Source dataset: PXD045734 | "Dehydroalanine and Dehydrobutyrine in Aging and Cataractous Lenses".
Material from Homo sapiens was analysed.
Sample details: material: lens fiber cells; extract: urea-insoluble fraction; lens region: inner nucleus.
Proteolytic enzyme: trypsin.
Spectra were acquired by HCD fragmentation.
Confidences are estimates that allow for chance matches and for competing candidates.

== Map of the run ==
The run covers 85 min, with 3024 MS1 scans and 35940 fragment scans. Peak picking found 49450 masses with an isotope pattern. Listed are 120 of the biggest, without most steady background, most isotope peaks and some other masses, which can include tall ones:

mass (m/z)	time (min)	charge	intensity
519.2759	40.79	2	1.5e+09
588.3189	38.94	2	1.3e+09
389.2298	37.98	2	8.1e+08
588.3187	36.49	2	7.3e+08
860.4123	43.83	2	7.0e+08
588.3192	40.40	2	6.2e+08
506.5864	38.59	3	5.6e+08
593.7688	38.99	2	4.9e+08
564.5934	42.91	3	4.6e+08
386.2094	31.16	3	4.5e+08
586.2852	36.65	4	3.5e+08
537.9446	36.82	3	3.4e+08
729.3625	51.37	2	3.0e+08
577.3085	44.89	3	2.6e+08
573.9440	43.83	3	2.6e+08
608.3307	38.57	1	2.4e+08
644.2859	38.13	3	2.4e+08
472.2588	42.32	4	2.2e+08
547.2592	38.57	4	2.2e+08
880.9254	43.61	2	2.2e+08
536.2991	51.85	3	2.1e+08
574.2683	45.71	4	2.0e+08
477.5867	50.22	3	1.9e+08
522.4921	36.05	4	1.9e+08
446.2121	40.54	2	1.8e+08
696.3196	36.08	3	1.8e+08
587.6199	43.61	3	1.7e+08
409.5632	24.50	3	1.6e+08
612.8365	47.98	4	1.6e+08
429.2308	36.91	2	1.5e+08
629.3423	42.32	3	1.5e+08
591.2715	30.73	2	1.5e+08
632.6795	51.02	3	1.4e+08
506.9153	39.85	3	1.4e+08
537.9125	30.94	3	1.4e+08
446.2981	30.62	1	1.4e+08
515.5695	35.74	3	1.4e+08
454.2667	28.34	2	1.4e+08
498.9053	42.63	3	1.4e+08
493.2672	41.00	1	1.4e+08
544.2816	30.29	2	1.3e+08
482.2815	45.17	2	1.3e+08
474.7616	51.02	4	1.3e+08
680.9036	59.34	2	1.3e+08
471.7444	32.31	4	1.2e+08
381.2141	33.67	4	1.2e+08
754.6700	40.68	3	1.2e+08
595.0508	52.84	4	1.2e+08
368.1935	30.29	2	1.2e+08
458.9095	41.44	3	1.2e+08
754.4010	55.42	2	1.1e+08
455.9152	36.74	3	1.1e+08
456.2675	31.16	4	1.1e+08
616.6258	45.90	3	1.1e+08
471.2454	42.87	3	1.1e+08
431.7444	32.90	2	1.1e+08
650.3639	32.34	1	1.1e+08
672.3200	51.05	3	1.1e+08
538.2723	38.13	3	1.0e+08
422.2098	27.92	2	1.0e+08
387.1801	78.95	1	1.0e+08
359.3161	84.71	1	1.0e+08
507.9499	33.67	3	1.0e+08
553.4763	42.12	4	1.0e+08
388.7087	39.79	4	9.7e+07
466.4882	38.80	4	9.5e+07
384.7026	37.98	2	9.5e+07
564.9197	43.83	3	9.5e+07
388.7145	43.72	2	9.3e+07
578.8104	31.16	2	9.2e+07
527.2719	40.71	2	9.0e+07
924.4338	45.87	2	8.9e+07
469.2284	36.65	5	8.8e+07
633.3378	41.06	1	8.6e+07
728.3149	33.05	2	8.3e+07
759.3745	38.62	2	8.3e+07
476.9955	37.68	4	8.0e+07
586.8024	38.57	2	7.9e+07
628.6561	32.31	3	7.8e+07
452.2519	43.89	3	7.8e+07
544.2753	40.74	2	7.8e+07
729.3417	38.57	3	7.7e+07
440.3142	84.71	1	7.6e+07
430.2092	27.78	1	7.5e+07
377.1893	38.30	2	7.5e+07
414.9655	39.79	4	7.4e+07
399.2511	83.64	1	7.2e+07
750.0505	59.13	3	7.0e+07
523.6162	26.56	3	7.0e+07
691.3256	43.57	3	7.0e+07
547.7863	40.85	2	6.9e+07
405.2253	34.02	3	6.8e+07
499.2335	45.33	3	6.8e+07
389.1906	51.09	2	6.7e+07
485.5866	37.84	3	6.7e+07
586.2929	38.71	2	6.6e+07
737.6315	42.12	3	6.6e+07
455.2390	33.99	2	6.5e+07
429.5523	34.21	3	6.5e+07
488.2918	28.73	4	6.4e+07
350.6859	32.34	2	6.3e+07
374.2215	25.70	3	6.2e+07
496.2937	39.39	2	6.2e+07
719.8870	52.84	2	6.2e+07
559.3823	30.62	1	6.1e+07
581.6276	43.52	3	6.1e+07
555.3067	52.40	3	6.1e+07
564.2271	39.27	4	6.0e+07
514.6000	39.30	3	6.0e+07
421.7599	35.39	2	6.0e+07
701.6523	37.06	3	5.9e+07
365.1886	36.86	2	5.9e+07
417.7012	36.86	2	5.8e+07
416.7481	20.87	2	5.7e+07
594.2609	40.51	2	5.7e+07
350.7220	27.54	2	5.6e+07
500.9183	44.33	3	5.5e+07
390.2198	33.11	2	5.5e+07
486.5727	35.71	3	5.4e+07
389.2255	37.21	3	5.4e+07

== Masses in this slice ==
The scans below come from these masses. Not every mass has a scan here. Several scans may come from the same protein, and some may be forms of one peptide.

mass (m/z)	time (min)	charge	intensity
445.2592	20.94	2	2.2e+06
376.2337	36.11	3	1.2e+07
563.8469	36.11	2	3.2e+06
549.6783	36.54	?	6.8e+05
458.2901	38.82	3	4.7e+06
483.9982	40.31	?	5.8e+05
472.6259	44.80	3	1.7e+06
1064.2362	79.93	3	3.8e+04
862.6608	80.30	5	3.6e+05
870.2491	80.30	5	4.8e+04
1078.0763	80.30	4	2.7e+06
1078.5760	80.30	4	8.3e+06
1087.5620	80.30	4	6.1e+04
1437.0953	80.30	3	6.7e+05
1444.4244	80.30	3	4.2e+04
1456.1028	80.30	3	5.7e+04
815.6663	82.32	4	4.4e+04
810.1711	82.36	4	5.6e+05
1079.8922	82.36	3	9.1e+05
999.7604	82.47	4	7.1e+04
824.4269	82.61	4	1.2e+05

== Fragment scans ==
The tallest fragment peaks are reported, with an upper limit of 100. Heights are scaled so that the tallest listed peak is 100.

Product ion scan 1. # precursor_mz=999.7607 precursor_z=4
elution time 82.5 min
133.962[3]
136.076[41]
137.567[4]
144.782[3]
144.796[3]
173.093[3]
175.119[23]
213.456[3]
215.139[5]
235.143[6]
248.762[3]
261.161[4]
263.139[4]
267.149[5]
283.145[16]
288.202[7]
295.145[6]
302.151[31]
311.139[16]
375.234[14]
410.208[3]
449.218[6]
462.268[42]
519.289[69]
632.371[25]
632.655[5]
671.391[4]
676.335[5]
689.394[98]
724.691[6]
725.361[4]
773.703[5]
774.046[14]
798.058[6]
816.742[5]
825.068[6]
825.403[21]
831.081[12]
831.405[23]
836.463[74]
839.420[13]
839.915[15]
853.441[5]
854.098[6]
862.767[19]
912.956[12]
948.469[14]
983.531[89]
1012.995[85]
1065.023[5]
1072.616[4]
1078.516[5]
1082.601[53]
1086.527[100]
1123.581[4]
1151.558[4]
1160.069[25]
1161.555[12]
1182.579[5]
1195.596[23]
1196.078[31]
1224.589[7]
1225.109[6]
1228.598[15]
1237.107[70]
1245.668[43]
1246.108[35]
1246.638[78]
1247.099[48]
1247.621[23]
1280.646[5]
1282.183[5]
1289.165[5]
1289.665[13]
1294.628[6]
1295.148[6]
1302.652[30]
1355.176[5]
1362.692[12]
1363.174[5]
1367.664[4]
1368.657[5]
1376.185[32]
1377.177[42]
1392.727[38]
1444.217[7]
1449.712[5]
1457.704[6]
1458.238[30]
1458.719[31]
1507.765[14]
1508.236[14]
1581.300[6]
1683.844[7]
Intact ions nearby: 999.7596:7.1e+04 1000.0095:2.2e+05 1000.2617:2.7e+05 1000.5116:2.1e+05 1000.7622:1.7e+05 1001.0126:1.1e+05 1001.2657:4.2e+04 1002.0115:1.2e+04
Fragment annotation: -
Putative peptide: no reliable match

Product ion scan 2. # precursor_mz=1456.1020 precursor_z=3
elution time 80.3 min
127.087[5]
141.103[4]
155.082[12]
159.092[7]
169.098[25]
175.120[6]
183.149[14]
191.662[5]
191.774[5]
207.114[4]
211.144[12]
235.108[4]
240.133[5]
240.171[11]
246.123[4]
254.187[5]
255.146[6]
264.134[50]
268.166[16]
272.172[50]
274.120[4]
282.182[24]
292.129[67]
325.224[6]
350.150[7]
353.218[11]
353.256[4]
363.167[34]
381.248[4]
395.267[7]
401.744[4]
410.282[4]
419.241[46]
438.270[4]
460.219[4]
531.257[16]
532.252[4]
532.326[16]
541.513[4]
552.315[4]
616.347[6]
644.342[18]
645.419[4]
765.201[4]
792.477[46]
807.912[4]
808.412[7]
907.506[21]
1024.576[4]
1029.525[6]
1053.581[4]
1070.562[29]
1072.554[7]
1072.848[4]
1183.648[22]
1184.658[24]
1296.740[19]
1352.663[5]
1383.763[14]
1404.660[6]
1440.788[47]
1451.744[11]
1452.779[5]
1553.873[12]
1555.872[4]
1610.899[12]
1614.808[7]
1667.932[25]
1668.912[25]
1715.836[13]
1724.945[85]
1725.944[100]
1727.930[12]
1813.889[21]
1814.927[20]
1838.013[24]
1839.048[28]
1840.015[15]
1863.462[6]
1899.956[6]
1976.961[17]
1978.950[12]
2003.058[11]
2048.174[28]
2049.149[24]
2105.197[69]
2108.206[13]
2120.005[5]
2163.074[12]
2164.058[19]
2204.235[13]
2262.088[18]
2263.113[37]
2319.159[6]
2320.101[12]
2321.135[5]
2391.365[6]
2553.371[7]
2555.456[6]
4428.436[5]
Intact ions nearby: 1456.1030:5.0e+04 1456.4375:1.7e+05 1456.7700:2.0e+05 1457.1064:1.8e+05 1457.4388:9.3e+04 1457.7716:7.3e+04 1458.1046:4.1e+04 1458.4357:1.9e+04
Fragment annotation:
175.120: y1
272.172: y2
419.241: y3
532.326: y4
645.419: y5
792.477: y6
907.506: y7
1070.562: y8
1183.648: y9
1296.740: y10
1383.763: y11
1440.788: y12
1553.873: y13
1610.899: y14
1667.932: y15
1724.945: y16
1838.013: y17
2048.174: y19
1024.576: y19(2+)
2105.197: y20
2204.235: y21
2553.371: y23
292.129: b2
363.167: b3
460.219: b4
531.257: b5
644.342: b6
1029.525: b10
1813.889: b16
1976.961: b17
2163.074: b18
2262.088: b19
2319.159: b20
255.146: y2-NH3
274.120: b2-H2O
264.134: a2
616.347: a6
127.087: int(GP-CO)
141.103: int(AP-CO)
155.082: int(GP)
169.098: int(AP)
183.149: int(PI-CO)
211.144: int(PI)
240.133: int(APA)
268.166: int(GPI)
282.182: int(PAI)
350.150: int(YW)
353.218: int(APAI)
381.248: int(GPII)
395.267: int(PAIL)
438.270: int(PIIGG)
159.092: imm W
1184.658: y9 isotope
1725.944: y16 isotope
Putative peptide: (cam)-SFAPAILTGNFTNHWVYWVGPIIGGGLGSLLYDFLLFPR
P(correct): 75%
Other possibilities: something else (prob. 25%)
From: Lens fiber major intrinsic protein (MIP, P30301), if the peptide is right

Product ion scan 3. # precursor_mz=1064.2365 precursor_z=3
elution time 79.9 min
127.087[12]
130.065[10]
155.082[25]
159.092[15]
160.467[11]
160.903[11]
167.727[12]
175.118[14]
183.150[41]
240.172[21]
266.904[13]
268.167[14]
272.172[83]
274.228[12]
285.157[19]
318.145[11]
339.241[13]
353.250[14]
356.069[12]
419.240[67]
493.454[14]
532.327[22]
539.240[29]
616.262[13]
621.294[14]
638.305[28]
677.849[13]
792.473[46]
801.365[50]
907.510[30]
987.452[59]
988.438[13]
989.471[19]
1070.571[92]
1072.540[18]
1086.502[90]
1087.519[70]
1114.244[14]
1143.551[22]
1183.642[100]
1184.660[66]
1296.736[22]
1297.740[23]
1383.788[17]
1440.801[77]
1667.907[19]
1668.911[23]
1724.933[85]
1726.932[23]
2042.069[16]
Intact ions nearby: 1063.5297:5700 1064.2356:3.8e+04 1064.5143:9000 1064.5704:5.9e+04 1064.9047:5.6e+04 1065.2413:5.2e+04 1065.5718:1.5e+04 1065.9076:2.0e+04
Fragment annotation:
175.118: y1
272.172: y2
419.240: y3
532.327: y4
792.473: y6
907.510: y7
1070.571: y8
1183.642: y9
1296.736: y10
1383.788: y11
1440.801: y12
1667.907: y15
1724.933: y16
539.240: b4
638.305: b5
801.365: b6
987.452: b7
1086.502: b8
1143.551: b9
127.087: int(GP-CO)
155.082: int(GP)
268.167: int(GPI)
285.157: int(IGGG)
159.092: imm W
1297.740: y10 isotope
1668.911: y15 isotope
Putative peptide: TNHWVYWVGPIIGGGLGSLLYDFLLFPR
P(correct): 99%
From: Lens fiber major intrinsic protein (MIP, P30301)

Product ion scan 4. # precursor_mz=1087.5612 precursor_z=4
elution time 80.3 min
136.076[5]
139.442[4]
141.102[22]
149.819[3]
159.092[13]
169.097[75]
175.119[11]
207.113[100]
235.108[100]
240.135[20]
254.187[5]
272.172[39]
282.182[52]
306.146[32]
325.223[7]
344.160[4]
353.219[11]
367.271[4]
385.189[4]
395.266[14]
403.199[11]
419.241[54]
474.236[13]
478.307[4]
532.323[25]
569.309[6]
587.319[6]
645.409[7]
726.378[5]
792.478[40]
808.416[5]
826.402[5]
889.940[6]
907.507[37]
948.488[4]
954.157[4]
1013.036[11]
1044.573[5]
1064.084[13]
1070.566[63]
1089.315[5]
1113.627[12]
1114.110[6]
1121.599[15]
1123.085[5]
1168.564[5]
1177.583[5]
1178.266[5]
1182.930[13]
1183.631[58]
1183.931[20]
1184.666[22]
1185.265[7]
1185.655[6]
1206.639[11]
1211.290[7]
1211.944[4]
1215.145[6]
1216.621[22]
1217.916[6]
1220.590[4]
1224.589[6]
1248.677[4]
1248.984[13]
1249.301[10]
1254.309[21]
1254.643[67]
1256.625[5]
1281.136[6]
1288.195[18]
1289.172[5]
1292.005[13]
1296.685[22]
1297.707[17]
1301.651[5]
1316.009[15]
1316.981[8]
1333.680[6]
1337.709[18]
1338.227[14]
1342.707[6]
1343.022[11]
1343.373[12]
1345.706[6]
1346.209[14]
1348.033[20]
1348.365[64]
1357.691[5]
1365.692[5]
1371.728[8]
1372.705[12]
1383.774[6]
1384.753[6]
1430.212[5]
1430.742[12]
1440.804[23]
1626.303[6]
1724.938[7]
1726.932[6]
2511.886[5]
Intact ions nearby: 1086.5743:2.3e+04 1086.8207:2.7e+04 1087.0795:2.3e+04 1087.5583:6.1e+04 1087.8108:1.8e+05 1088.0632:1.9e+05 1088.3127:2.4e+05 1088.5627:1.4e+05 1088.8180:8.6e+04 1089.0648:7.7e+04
Fragment annotation: -
Putative peptide: no confident match

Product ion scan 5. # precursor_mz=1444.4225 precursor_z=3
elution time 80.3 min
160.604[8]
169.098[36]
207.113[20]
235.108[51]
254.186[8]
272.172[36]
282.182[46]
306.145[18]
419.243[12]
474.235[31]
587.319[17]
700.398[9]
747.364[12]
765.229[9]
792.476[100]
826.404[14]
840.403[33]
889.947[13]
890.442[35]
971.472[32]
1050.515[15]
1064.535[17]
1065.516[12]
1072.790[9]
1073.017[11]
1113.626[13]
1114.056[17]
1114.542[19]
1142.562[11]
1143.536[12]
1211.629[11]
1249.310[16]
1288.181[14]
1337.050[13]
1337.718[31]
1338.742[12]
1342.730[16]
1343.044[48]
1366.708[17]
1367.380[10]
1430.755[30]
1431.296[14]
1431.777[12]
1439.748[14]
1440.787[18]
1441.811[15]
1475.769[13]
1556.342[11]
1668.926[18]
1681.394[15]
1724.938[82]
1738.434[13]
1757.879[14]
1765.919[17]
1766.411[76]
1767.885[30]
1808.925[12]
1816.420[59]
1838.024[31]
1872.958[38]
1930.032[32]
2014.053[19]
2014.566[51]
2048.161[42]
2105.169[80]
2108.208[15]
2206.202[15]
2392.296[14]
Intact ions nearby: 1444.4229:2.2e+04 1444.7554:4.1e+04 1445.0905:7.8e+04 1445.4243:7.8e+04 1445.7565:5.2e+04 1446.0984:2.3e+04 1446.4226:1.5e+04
Fragment annotation: -
Putative peptide: none found

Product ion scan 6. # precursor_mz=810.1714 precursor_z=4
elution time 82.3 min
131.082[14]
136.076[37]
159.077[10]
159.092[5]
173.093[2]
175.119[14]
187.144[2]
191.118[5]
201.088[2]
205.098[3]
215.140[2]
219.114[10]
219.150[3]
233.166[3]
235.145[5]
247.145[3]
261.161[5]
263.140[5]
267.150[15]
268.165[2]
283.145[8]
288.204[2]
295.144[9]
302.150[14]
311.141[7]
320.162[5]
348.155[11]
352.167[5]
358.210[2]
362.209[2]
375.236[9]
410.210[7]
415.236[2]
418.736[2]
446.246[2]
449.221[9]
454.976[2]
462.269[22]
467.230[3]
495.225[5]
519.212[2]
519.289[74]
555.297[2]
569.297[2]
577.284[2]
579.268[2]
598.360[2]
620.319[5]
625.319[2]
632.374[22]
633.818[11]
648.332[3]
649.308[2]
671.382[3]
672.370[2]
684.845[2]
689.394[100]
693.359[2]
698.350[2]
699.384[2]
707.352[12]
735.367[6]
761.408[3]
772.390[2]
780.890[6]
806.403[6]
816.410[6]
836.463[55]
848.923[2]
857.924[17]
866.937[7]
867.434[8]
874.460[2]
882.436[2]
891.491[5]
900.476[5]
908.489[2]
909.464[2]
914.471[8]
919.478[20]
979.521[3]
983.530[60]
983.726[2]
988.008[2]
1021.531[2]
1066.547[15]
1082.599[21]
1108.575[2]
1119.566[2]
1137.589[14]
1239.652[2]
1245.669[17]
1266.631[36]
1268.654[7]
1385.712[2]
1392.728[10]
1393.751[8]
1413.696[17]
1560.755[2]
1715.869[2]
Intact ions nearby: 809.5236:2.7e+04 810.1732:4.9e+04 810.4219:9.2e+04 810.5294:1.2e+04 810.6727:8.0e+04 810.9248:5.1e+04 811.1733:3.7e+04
Fragment annotation:
175.119: y1
288.204: y2
375.236: y3
462.269: y4
519.289: y5
632.374: y6
689.394: y7
836.463: y8
418.736: y8(2+)
983.530: y9
1082.599: y10
1245.669: y11
1392.728: y12
159.077: b2
735.367: b6
806.403: b7
919.478: b8
1066.547: b9
1137.589: b10
569.297: b10(2+)
1266.631: b11
633.818: b11(2+)
1413.696: b12
707.352: b12(2+)
1560.755: b13
780.890: b13(2+)
816.410: b14(2+)
866.937: b15(2+)
358.210: y3-NH3
671.382: y7-H2O
672.370: y7-NH3
1119.566: b10-H2O
698.350: b12-H2O(2+)
857.924: b15-H2O(2+)
914.471: b16-H2O(2+)
988.008: b17-H2O(2+)
131.082: a2
891.491: a8
1385.712: a12
173.093: int(AT)
187.144: int(TL-CO)
191.118: int(FA-CO)
201.088: int(AE)
205.098: int(FG)
215.140: int(TL)
219.114: int(FA)
219.150: int(VF-CO)
233.166: int(IF-CO)
235.145: int(YV-CO)
247.145: int(VF)
261.161: int(IF)
263.140: int(YV)
267.150: int(FF-CO)
283.145: int(FY-CO)
295.144: int(FF)
302.150: int(FAT-H2O)
311.141: int(FY)
320.162: int(FAT)
348.155: int(FAE)
352.167: int(FFG)
362.209: int(TLF)
410.210: int(FYV)
467.230: int(FFAT)
495.225: int(FAEF)
136.076: imm Y
159.092: imm W
867.434: b15(2+) isotope
Putative peptide: SASFWRAIFAEFFATLFYVFFGLGSSLR
P(correct): 99%
From: Lens fiber major intrinsic protein (MIP, P30301)

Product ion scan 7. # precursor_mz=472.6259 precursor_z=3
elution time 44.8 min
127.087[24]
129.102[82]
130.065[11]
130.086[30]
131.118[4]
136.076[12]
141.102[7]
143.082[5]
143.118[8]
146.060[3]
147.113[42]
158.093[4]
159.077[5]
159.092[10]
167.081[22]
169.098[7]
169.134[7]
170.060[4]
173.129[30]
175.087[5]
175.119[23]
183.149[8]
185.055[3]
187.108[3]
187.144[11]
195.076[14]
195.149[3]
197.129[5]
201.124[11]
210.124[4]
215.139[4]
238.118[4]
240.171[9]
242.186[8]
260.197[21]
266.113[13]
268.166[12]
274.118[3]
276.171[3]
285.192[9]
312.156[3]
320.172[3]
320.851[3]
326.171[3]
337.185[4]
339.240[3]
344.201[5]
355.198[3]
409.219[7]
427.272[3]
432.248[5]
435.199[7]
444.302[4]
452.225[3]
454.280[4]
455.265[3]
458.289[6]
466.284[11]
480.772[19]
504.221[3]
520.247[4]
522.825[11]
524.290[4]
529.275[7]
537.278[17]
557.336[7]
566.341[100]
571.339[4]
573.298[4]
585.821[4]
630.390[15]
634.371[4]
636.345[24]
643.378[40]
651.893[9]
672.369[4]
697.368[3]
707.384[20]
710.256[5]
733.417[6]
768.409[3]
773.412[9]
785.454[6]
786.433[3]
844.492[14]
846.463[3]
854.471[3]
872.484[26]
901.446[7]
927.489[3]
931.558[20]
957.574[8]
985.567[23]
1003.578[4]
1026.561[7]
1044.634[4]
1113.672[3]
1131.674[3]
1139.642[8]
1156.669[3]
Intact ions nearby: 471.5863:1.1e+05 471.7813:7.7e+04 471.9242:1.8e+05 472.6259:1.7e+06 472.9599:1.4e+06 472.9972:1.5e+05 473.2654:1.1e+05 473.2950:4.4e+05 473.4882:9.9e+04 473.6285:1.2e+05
Fragment annotation:
147.113: y1
260.197: y2
931.558: y8
466.284: y8(2+)
1044.634: y9
522.825: y9(2+)
1131.674: y10
566.341: y10(2+)
630.390: y11(2+)
285.192: b2
1156.669: b10
130.086: y1-NH3
242.186: y2-H2O
215.139: y4-NH3(2+)
1113.672: y10-H2O
557.336: y10-H2O(2+)
268.166: b2-NH3
355.198: b3-NH3
1139.642: b10-NH3
129.102: a1
Putative peptide: (carb)-LKSISERLSVLK
P(correct): 45%
Other possibilities: LK(carb)SISERLSVLK (prob. 40%); something else (prob. 15%)
From: Lens fiber major intrinsic protein (MIP, P30301)

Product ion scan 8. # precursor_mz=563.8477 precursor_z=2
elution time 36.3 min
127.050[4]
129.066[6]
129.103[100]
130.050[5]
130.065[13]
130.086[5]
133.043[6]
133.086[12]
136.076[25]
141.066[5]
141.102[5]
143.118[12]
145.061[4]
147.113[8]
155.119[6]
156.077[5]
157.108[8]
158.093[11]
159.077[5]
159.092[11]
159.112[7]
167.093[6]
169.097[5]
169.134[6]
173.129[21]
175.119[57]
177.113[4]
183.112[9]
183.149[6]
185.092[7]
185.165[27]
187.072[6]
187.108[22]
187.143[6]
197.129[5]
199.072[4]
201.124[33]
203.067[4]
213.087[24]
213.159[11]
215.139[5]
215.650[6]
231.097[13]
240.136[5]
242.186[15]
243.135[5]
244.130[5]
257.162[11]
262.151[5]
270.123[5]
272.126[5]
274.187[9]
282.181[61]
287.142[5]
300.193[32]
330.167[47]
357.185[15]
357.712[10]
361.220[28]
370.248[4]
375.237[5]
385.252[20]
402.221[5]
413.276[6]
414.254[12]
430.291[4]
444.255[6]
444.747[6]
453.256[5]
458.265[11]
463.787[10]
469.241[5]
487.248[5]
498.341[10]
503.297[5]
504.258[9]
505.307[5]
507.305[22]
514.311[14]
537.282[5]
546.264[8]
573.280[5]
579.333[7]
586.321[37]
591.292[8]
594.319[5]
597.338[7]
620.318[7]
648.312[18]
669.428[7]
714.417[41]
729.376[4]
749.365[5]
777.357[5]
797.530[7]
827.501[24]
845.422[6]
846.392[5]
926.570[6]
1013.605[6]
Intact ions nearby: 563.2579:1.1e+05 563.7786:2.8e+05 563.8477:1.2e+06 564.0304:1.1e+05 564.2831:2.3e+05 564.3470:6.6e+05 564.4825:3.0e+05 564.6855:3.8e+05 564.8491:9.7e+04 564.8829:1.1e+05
Fragment annotation:
330.167: y3
458.265: y4
586.321: y6
714.417: y7
357.712: y7(2+)
827.501: y8
414.254: y8(2+)
926.570: y9
463.787: y9(2+)
1013.605: y10
507.305: y10(2+)
201.124: b2
300.193: b3
413.276: b4
669.428: b7
797.530: b8
505.307: b10(2+)
183.112: b2-H2O
282.181: b3-H2O
173.129: a2
257.162: int(KGA)
370.248: int(LKGA)
Putative peptide: LSVLKGAKPDV
P(correct): 99%
From: Lens fiber major intrinsic protein (MIP, P30301)

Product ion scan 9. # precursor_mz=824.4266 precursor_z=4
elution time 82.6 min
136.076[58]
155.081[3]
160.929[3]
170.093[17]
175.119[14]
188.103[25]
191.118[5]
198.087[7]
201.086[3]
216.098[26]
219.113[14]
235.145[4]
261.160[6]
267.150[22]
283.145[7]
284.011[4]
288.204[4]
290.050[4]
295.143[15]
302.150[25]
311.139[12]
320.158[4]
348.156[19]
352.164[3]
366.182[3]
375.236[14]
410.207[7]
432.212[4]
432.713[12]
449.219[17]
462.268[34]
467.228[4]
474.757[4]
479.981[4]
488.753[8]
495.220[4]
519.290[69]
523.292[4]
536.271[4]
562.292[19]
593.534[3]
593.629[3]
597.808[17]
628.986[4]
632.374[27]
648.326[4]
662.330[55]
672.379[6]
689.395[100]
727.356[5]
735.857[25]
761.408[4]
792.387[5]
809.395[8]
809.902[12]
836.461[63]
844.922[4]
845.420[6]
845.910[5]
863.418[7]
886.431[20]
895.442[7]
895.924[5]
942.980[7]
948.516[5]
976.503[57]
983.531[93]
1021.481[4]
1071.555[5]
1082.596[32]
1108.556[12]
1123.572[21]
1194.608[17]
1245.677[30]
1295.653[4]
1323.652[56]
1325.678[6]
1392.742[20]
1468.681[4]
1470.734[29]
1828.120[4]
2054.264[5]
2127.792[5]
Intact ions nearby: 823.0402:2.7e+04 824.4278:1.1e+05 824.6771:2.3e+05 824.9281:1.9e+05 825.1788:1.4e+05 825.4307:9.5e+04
Against scan 6, the neutral mass is about 57.02 Da heavier. Shared peaks include that scan's y5, y6, y7, y8, y9, y10, y11 and y12. Moved by the same mass: that scan's b2 to 216.098, b6 to 792.387, b7 to 863.418, b8 to 976.503, b9 to 1123.572.
Fragment annotation:
175.119: y1
288.204: y2
375.236: y3
462.268: y4
519.290: y5
632.374: y6
689.395: y7
836.461: y8
983.531: y9
1082.596: y10
1245.677: y11
1392.742: y12
216.098: b2
792.387: b6
863.418: b7
432.212: b7(2+)
976.503: b8
488.753: b8(2+)
1123.572: b9
562.292: b9(2+)
1194.608: b10
597.808: b10(2+)
1323.652: b11
662.330: b11(2+)
1470.734: b12
735.857: b12(2+)
809.395: b13(2+)
844.922: b14(2+)
895.442: b15(2+)
198.087: b2-H2O
727.356: b12-NH3(2+)
886.431: b15-H2O(2+)
942.980: b16-H2O(2+)
188.103: a2
1295.653: a11
191.118: int(FA-CO)
201.086: int(AE)
219.113: int(FA)
261.160: int(IF)
267.150: int(FF-CO)
283.145: int(FY-CO)
295.143: int(FF)
311.139: int(FY)
348.156: int(FAE)
352.164: int(FFG)
366.182: int(FFA)
410.207: int(FYV)
467.228: int(FFAT)
523.292: int(LFYV)
136.076: imm Y
809.902: b13(2+) isotope
845.420: b14(2+) isotope
Putative peptide: (cam)-SASFWRAIFAEFFATLFYVFFGLGSSLR
P(correct): 50%
Other possibilities: something else (prob. 50%)
From: Lens fiber major intrinsic protein (MIP, P30301), if the peptide is right

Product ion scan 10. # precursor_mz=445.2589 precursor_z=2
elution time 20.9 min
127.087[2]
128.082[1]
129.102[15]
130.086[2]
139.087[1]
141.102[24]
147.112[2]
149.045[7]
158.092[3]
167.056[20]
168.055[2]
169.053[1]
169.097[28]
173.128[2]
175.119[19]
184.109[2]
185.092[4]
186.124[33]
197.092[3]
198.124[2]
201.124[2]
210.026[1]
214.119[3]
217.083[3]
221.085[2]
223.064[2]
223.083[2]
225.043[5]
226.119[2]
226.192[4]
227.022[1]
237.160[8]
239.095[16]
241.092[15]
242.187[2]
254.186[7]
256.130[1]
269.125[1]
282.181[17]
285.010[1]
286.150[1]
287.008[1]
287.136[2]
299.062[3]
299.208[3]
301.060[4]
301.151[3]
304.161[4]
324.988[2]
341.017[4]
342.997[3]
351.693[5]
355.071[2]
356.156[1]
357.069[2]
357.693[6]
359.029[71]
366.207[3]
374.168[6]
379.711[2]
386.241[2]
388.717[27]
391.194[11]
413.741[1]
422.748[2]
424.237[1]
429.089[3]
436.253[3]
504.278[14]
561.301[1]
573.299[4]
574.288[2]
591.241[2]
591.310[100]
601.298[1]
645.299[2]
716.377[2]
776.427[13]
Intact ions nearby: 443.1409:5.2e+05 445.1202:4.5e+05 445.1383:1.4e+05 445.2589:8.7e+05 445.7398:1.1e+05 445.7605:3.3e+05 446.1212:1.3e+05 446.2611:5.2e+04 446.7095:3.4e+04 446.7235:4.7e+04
Fragment annotation:
175.119: y1
304.161: y2
391.194: y3
504.278: y4
591.310: y5
776.427: y6
388.717: y6(2+)
299.208: b2
386.241: b3
158.092: y1-NH3
286.150: y2-H2O
287.136: y2-NH3
374.168: y3-NH3
573.299: y5-H2O
574.288: y5-NH3
379.711: y6-H2O(2+)
282.181: b2-NH3
436.253: prec-H2O(2+)
Putative peptide: LK(cam)SISER
P(correct): 90%
From: Lens fiber major intrinsic protein (MIP, P30301)

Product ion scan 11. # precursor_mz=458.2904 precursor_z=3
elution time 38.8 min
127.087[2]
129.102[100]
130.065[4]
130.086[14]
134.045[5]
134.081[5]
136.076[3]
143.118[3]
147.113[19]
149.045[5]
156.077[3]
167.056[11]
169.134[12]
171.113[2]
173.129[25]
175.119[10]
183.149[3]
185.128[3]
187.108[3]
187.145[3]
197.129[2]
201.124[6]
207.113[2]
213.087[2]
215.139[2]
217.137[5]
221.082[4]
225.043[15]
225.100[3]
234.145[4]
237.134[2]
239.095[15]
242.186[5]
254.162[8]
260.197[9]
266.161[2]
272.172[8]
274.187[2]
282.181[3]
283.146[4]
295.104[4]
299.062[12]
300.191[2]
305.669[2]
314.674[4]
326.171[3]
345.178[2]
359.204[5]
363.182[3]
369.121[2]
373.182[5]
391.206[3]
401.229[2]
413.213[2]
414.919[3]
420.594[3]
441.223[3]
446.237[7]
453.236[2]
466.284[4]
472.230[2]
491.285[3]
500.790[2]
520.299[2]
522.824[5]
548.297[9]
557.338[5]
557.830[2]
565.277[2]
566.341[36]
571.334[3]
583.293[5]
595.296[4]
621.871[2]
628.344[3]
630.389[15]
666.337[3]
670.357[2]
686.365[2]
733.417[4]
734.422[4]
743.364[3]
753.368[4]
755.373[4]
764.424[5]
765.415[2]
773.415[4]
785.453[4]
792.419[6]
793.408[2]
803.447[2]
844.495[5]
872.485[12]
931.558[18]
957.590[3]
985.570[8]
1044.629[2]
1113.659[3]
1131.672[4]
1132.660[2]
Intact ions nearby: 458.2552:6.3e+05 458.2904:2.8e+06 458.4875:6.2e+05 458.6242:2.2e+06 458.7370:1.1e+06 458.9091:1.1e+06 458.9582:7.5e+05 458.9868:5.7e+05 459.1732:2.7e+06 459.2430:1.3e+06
Fragment annotation:
147.113: y1
260.197: y2
931.558: y8
466.284: y8(2+)
522.824: y9(2+)
1131.672: y10
566.341: y10(2+)
630.389: y11(2+)
420.594: y11(3+)
242.186: b2
1113.659: b10
557.338: b10(2+)
129.102: y1-H2O
130.086: y1-NH3
215.139: y4-NH3(2+)
557.830: y10-NH3(2+)
621.871: y11-NH3(2+)
282.181: int(LSV-H2O)
300.191: int(LSV)
373.182: int(SER)
Putative peptide: LKSISERLSVLK
P(correct): 99%
From: Lens fiber major intrinsic protein (MIP, P30301)
Further peaks fit a co-eluting peptide: RPFFPFHSPSR/3 at m/z 458.91, with y1 175.119, b2 254.162, y3 359.204, b3 401.229, y4 446.237, b4 548.297, y5 583.293, b6 792.419

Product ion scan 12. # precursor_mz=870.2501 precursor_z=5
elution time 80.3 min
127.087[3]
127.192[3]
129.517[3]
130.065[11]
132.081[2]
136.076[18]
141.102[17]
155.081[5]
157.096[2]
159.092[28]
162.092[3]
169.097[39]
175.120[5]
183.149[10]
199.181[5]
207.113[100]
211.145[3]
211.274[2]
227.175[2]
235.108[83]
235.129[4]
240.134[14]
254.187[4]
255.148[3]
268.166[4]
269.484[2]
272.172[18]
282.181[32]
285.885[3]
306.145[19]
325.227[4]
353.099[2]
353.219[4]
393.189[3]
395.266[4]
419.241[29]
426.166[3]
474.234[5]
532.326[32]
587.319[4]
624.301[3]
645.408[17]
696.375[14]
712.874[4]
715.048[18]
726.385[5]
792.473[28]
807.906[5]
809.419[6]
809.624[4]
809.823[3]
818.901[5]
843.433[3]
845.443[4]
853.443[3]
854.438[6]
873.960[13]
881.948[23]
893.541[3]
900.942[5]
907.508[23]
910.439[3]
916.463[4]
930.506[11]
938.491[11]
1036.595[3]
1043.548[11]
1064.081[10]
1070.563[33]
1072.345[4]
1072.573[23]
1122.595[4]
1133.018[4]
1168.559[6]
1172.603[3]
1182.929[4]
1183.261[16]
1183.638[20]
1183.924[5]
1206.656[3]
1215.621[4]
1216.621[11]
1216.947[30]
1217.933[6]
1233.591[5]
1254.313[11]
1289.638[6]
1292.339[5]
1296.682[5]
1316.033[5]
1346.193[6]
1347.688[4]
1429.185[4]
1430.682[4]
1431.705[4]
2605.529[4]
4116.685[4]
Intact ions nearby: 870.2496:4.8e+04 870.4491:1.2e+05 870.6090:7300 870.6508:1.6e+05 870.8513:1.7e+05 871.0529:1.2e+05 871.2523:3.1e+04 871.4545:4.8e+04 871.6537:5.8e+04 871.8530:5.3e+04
Fragment annotation: -
Putative peptide: no confident match

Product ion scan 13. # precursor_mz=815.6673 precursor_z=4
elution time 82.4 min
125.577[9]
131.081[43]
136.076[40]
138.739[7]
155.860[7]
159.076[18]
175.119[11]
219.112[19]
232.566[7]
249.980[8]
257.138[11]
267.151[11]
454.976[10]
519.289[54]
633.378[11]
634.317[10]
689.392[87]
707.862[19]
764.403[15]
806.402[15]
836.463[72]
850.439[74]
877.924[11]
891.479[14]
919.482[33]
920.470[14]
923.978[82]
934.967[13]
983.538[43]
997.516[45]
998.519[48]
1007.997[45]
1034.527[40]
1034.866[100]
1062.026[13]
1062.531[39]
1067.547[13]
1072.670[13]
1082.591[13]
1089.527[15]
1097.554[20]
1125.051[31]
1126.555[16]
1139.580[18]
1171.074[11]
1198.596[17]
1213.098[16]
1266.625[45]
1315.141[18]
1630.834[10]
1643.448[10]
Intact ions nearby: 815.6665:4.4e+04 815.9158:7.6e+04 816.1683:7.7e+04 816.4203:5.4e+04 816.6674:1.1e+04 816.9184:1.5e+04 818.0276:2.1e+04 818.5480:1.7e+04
Fragment annotation: -
Putative peptide: none found

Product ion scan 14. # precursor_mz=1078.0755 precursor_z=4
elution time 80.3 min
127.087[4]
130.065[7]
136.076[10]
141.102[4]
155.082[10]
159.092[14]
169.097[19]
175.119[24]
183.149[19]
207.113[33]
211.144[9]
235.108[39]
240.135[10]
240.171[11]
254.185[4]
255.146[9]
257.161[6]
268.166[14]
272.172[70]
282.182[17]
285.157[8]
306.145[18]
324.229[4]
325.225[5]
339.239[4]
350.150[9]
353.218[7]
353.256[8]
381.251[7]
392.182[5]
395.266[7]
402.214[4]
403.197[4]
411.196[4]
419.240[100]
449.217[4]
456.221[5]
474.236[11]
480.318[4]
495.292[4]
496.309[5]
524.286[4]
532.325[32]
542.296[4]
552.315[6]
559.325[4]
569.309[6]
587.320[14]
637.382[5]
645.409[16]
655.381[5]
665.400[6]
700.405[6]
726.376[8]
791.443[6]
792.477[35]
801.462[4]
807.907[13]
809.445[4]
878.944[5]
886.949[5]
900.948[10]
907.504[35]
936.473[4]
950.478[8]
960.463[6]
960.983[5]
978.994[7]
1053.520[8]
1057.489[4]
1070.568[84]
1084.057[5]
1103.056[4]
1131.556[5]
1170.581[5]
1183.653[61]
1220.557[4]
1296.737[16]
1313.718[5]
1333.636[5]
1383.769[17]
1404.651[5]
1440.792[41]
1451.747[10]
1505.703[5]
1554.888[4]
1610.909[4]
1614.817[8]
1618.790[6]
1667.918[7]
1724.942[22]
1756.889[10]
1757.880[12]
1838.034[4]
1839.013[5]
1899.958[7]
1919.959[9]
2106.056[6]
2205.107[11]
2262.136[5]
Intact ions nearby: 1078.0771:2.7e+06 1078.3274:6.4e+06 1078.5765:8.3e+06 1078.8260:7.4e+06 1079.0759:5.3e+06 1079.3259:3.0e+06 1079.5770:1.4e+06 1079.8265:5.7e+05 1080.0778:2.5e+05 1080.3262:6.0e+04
Relative to scan 3, the neutral mass is about 1118.59 Da heavier. The peaks in common include scan 3's y7, y8, y9, y10, y11, y12, y15 and y16. Moved by the same mass: scan 3's b5 to 1756.889 (b16 here), b6 to 1919.959 (b17 here), b8 to 2205.107 (b19 here), b9 to 2262.136 (b20 here).
Fragment annotation:
175.119: y1
272.172: y2
419.240: y3
532.325: y4
645.409: y5
792.477: y6
907.504: y7
1070.568: y8
1183.653: y9
1296.737: y10
1383.769: y11
1440.792: y12
1610.909: y14
1667.918: y15
1724.942: y16
1838.034: y17
235.108: b2
306.145: b3
403.197: b4
474.236: b5
587.320: b6
700.405: b7
1756.889: b16
878.944: b16(2+)
1919.959: b17
1053.520: b18(2+)
2205.107: b19
1103.056: b19(2+)
2262.136: b20
1131.556: b20(2+)
255.146: y2-NH3
402.214: y3-NH3
456.221: b5-H2O
569.309: b6-H2O
207.113: a2
559.325: a6
127.087: int(GP-CO)
141.102: int(AP-CO)
155.082: int(GP)
169.097: int(AP)
183.149: int(PI-CO)
211.144: int(PI)
240.135: int(APA)
268.166: int(GPI)
282.182: int(PAI)
285.157: int(IGGG)
324.229: int(PII)
350.150: int(YW)
353.218: int(APAI)
381.251: int(GPII)
392.182: int(LYD)
395.266: int(PAIL)
449.217: int(WVY)
495.292: int(PIIGGG)
136.076: imm Y
159.092: imm W
1757.880: b16 isotope
Putative peptide: SFAPAILTGNFTNHWVYWVGPIIGGGLGSLLYDFLLFPR
P(correct): 99%
From: Lens fiber major intrinsic protein (MIP, P30301)

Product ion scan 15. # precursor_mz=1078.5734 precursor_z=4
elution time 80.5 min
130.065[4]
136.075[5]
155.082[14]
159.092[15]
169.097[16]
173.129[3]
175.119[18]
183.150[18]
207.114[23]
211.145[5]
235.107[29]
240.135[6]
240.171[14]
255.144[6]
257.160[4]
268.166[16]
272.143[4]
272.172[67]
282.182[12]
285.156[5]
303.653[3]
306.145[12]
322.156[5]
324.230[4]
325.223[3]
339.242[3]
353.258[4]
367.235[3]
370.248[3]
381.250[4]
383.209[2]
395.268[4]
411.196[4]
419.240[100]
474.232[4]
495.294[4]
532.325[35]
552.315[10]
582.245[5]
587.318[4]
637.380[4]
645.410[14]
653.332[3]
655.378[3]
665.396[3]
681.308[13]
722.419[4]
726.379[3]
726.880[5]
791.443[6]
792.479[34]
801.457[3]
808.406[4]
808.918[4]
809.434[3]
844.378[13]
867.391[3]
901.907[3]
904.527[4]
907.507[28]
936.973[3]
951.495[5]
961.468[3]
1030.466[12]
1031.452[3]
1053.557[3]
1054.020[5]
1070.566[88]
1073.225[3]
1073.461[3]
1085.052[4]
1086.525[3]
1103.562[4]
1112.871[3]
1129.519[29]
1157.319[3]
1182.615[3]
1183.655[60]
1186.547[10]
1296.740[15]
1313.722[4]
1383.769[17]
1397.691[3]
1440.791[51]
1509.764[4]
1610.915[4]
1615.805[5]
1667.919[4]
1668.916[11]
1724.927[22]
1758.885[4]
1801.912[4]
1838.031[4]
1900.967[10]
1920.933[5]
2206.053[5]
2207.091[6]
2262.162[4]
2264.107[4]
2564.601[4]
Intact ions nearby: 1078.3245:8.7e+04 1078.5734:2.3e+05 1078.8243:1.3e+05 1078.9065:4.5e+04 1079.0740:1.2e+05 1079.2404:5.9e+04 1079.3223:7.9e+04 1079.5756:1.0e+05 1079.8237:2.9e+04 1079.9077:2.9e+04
Fragment annotation:
175.119: y1
272.172: y2
419.240: y3
532.325: y4
645.410: y5
792.479: y6
907.507: y7
1070.566: y8
1183.655: y9
1296.740: y10
1383.769: y11
1440.791: y12
1610.915: y14
1667.919: y15
1724.927: y16
1838.031: y17
235.107: b2
306.145: b3
474.232: b5
587.318: b6
801.457: b8
1920.933: b17
1054.020: b18(2+)
2206.053: b19
255.144: y2-NH3
1053.557: y8-NH3
207.114: a2
155.082: int(GP)
169.097: int(AP)
183.150: int(PI-CO)
211.145: int(PI)
240.135: int(APA)
268.166: int(GPI)
282.182: int(PAI)
285.156: int(IGGG)
324.230: int(PII)
367.235: int(VGPI)
381.250: int(GPII)
395.268: int(PAIL)
495.294: int(PIIGGG)
136.075: imm Y
159.092: imm W
1668.916: y15 isotope
Putative peptide: SFAPAILTGNFTN(deam)HWVYWVGPIIGGGLGSLLYDFLLFPR as its M+1 isotope
P(correct): 45%
Other possibilities: SFAPAILTGN(deam)FTNHWVYWVGPIIGGGLGSLLYDFLLFPR as its M+1 isotope (prob. 40%)
From: Lens fiber major intrinsic protein (MIP, P30301)

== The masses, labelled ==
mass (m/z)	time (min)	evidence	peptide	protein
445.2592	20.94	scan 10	LK(cam)SISER	MIP
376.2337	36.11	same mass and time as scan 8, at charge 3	LSVLKGAKPDV	MIP
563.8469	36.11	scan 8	LSVLKGAKPDV	MIP
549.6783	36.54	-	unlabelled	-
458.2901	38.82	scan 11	LKSISERLSVLK	MIP
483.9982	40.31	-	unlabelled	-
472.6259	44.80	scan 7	(carb)-LKSISERLSVLK (site uncertain)	MIP
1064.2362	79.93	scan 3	TNHWVYWVGPIIGGGLGSLLYDFLLFPR	MIP
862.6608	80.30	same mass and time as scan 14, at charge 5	SFAPAILTGNFTNHWVYWVGPIIGGGLGSLLYDFLLFPR	MIP
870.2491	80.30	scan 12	unlabelled	-
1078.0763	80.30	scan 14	SFAPAILTGNFTNHWVYWVGPIIGGGLGSLLYDFLLFPR	MIP
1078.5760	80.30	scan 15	SFAPAILTGNFTN(deam)HWVYWVGPIIGGGLGSLLYDFLLFPR as its M+1 isotope (uncertain)	MIP
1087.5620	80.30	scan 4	unlabelled	-
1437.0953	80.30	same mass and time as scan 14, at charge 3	SFAPAILTGNFTNHWVYWVGPIIGGGLGSLLYDFLLFPR	MIP
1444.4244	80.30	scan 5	unlabelled	-
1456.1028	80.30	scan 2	(cam)-SFAPAILTGNFTNHWVYWVGPIIGGGLGSLLYDFLLFPR (uncertain)	MIP, if the peptide is right
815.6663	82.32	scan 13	unlabelled	-
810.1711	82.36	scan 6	SASFWRAIFAEFFATLFYVFFGLGSSLR	MIP
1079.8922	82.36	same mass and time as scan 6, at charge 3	SASFWRAIFAEFFATLFYVFFGLGSSLR	MIP
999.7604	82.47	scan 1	unlabelled	-
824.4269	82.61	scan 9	(cam)-SASFWRAIFAEFFATLFYVFFGLGSSLR (uncertain)	MIP, if the peptide is right

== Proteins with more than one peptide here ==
- Scans 3, 6, 7, 8, 10, 11, 14 and 15: 6 peptides of Lens fiber major intrinsic protein (MIP, P30301). These scans cover residues 6-33 and 188-244 of its 263 residues. Scans 2 and 9 may belong here too.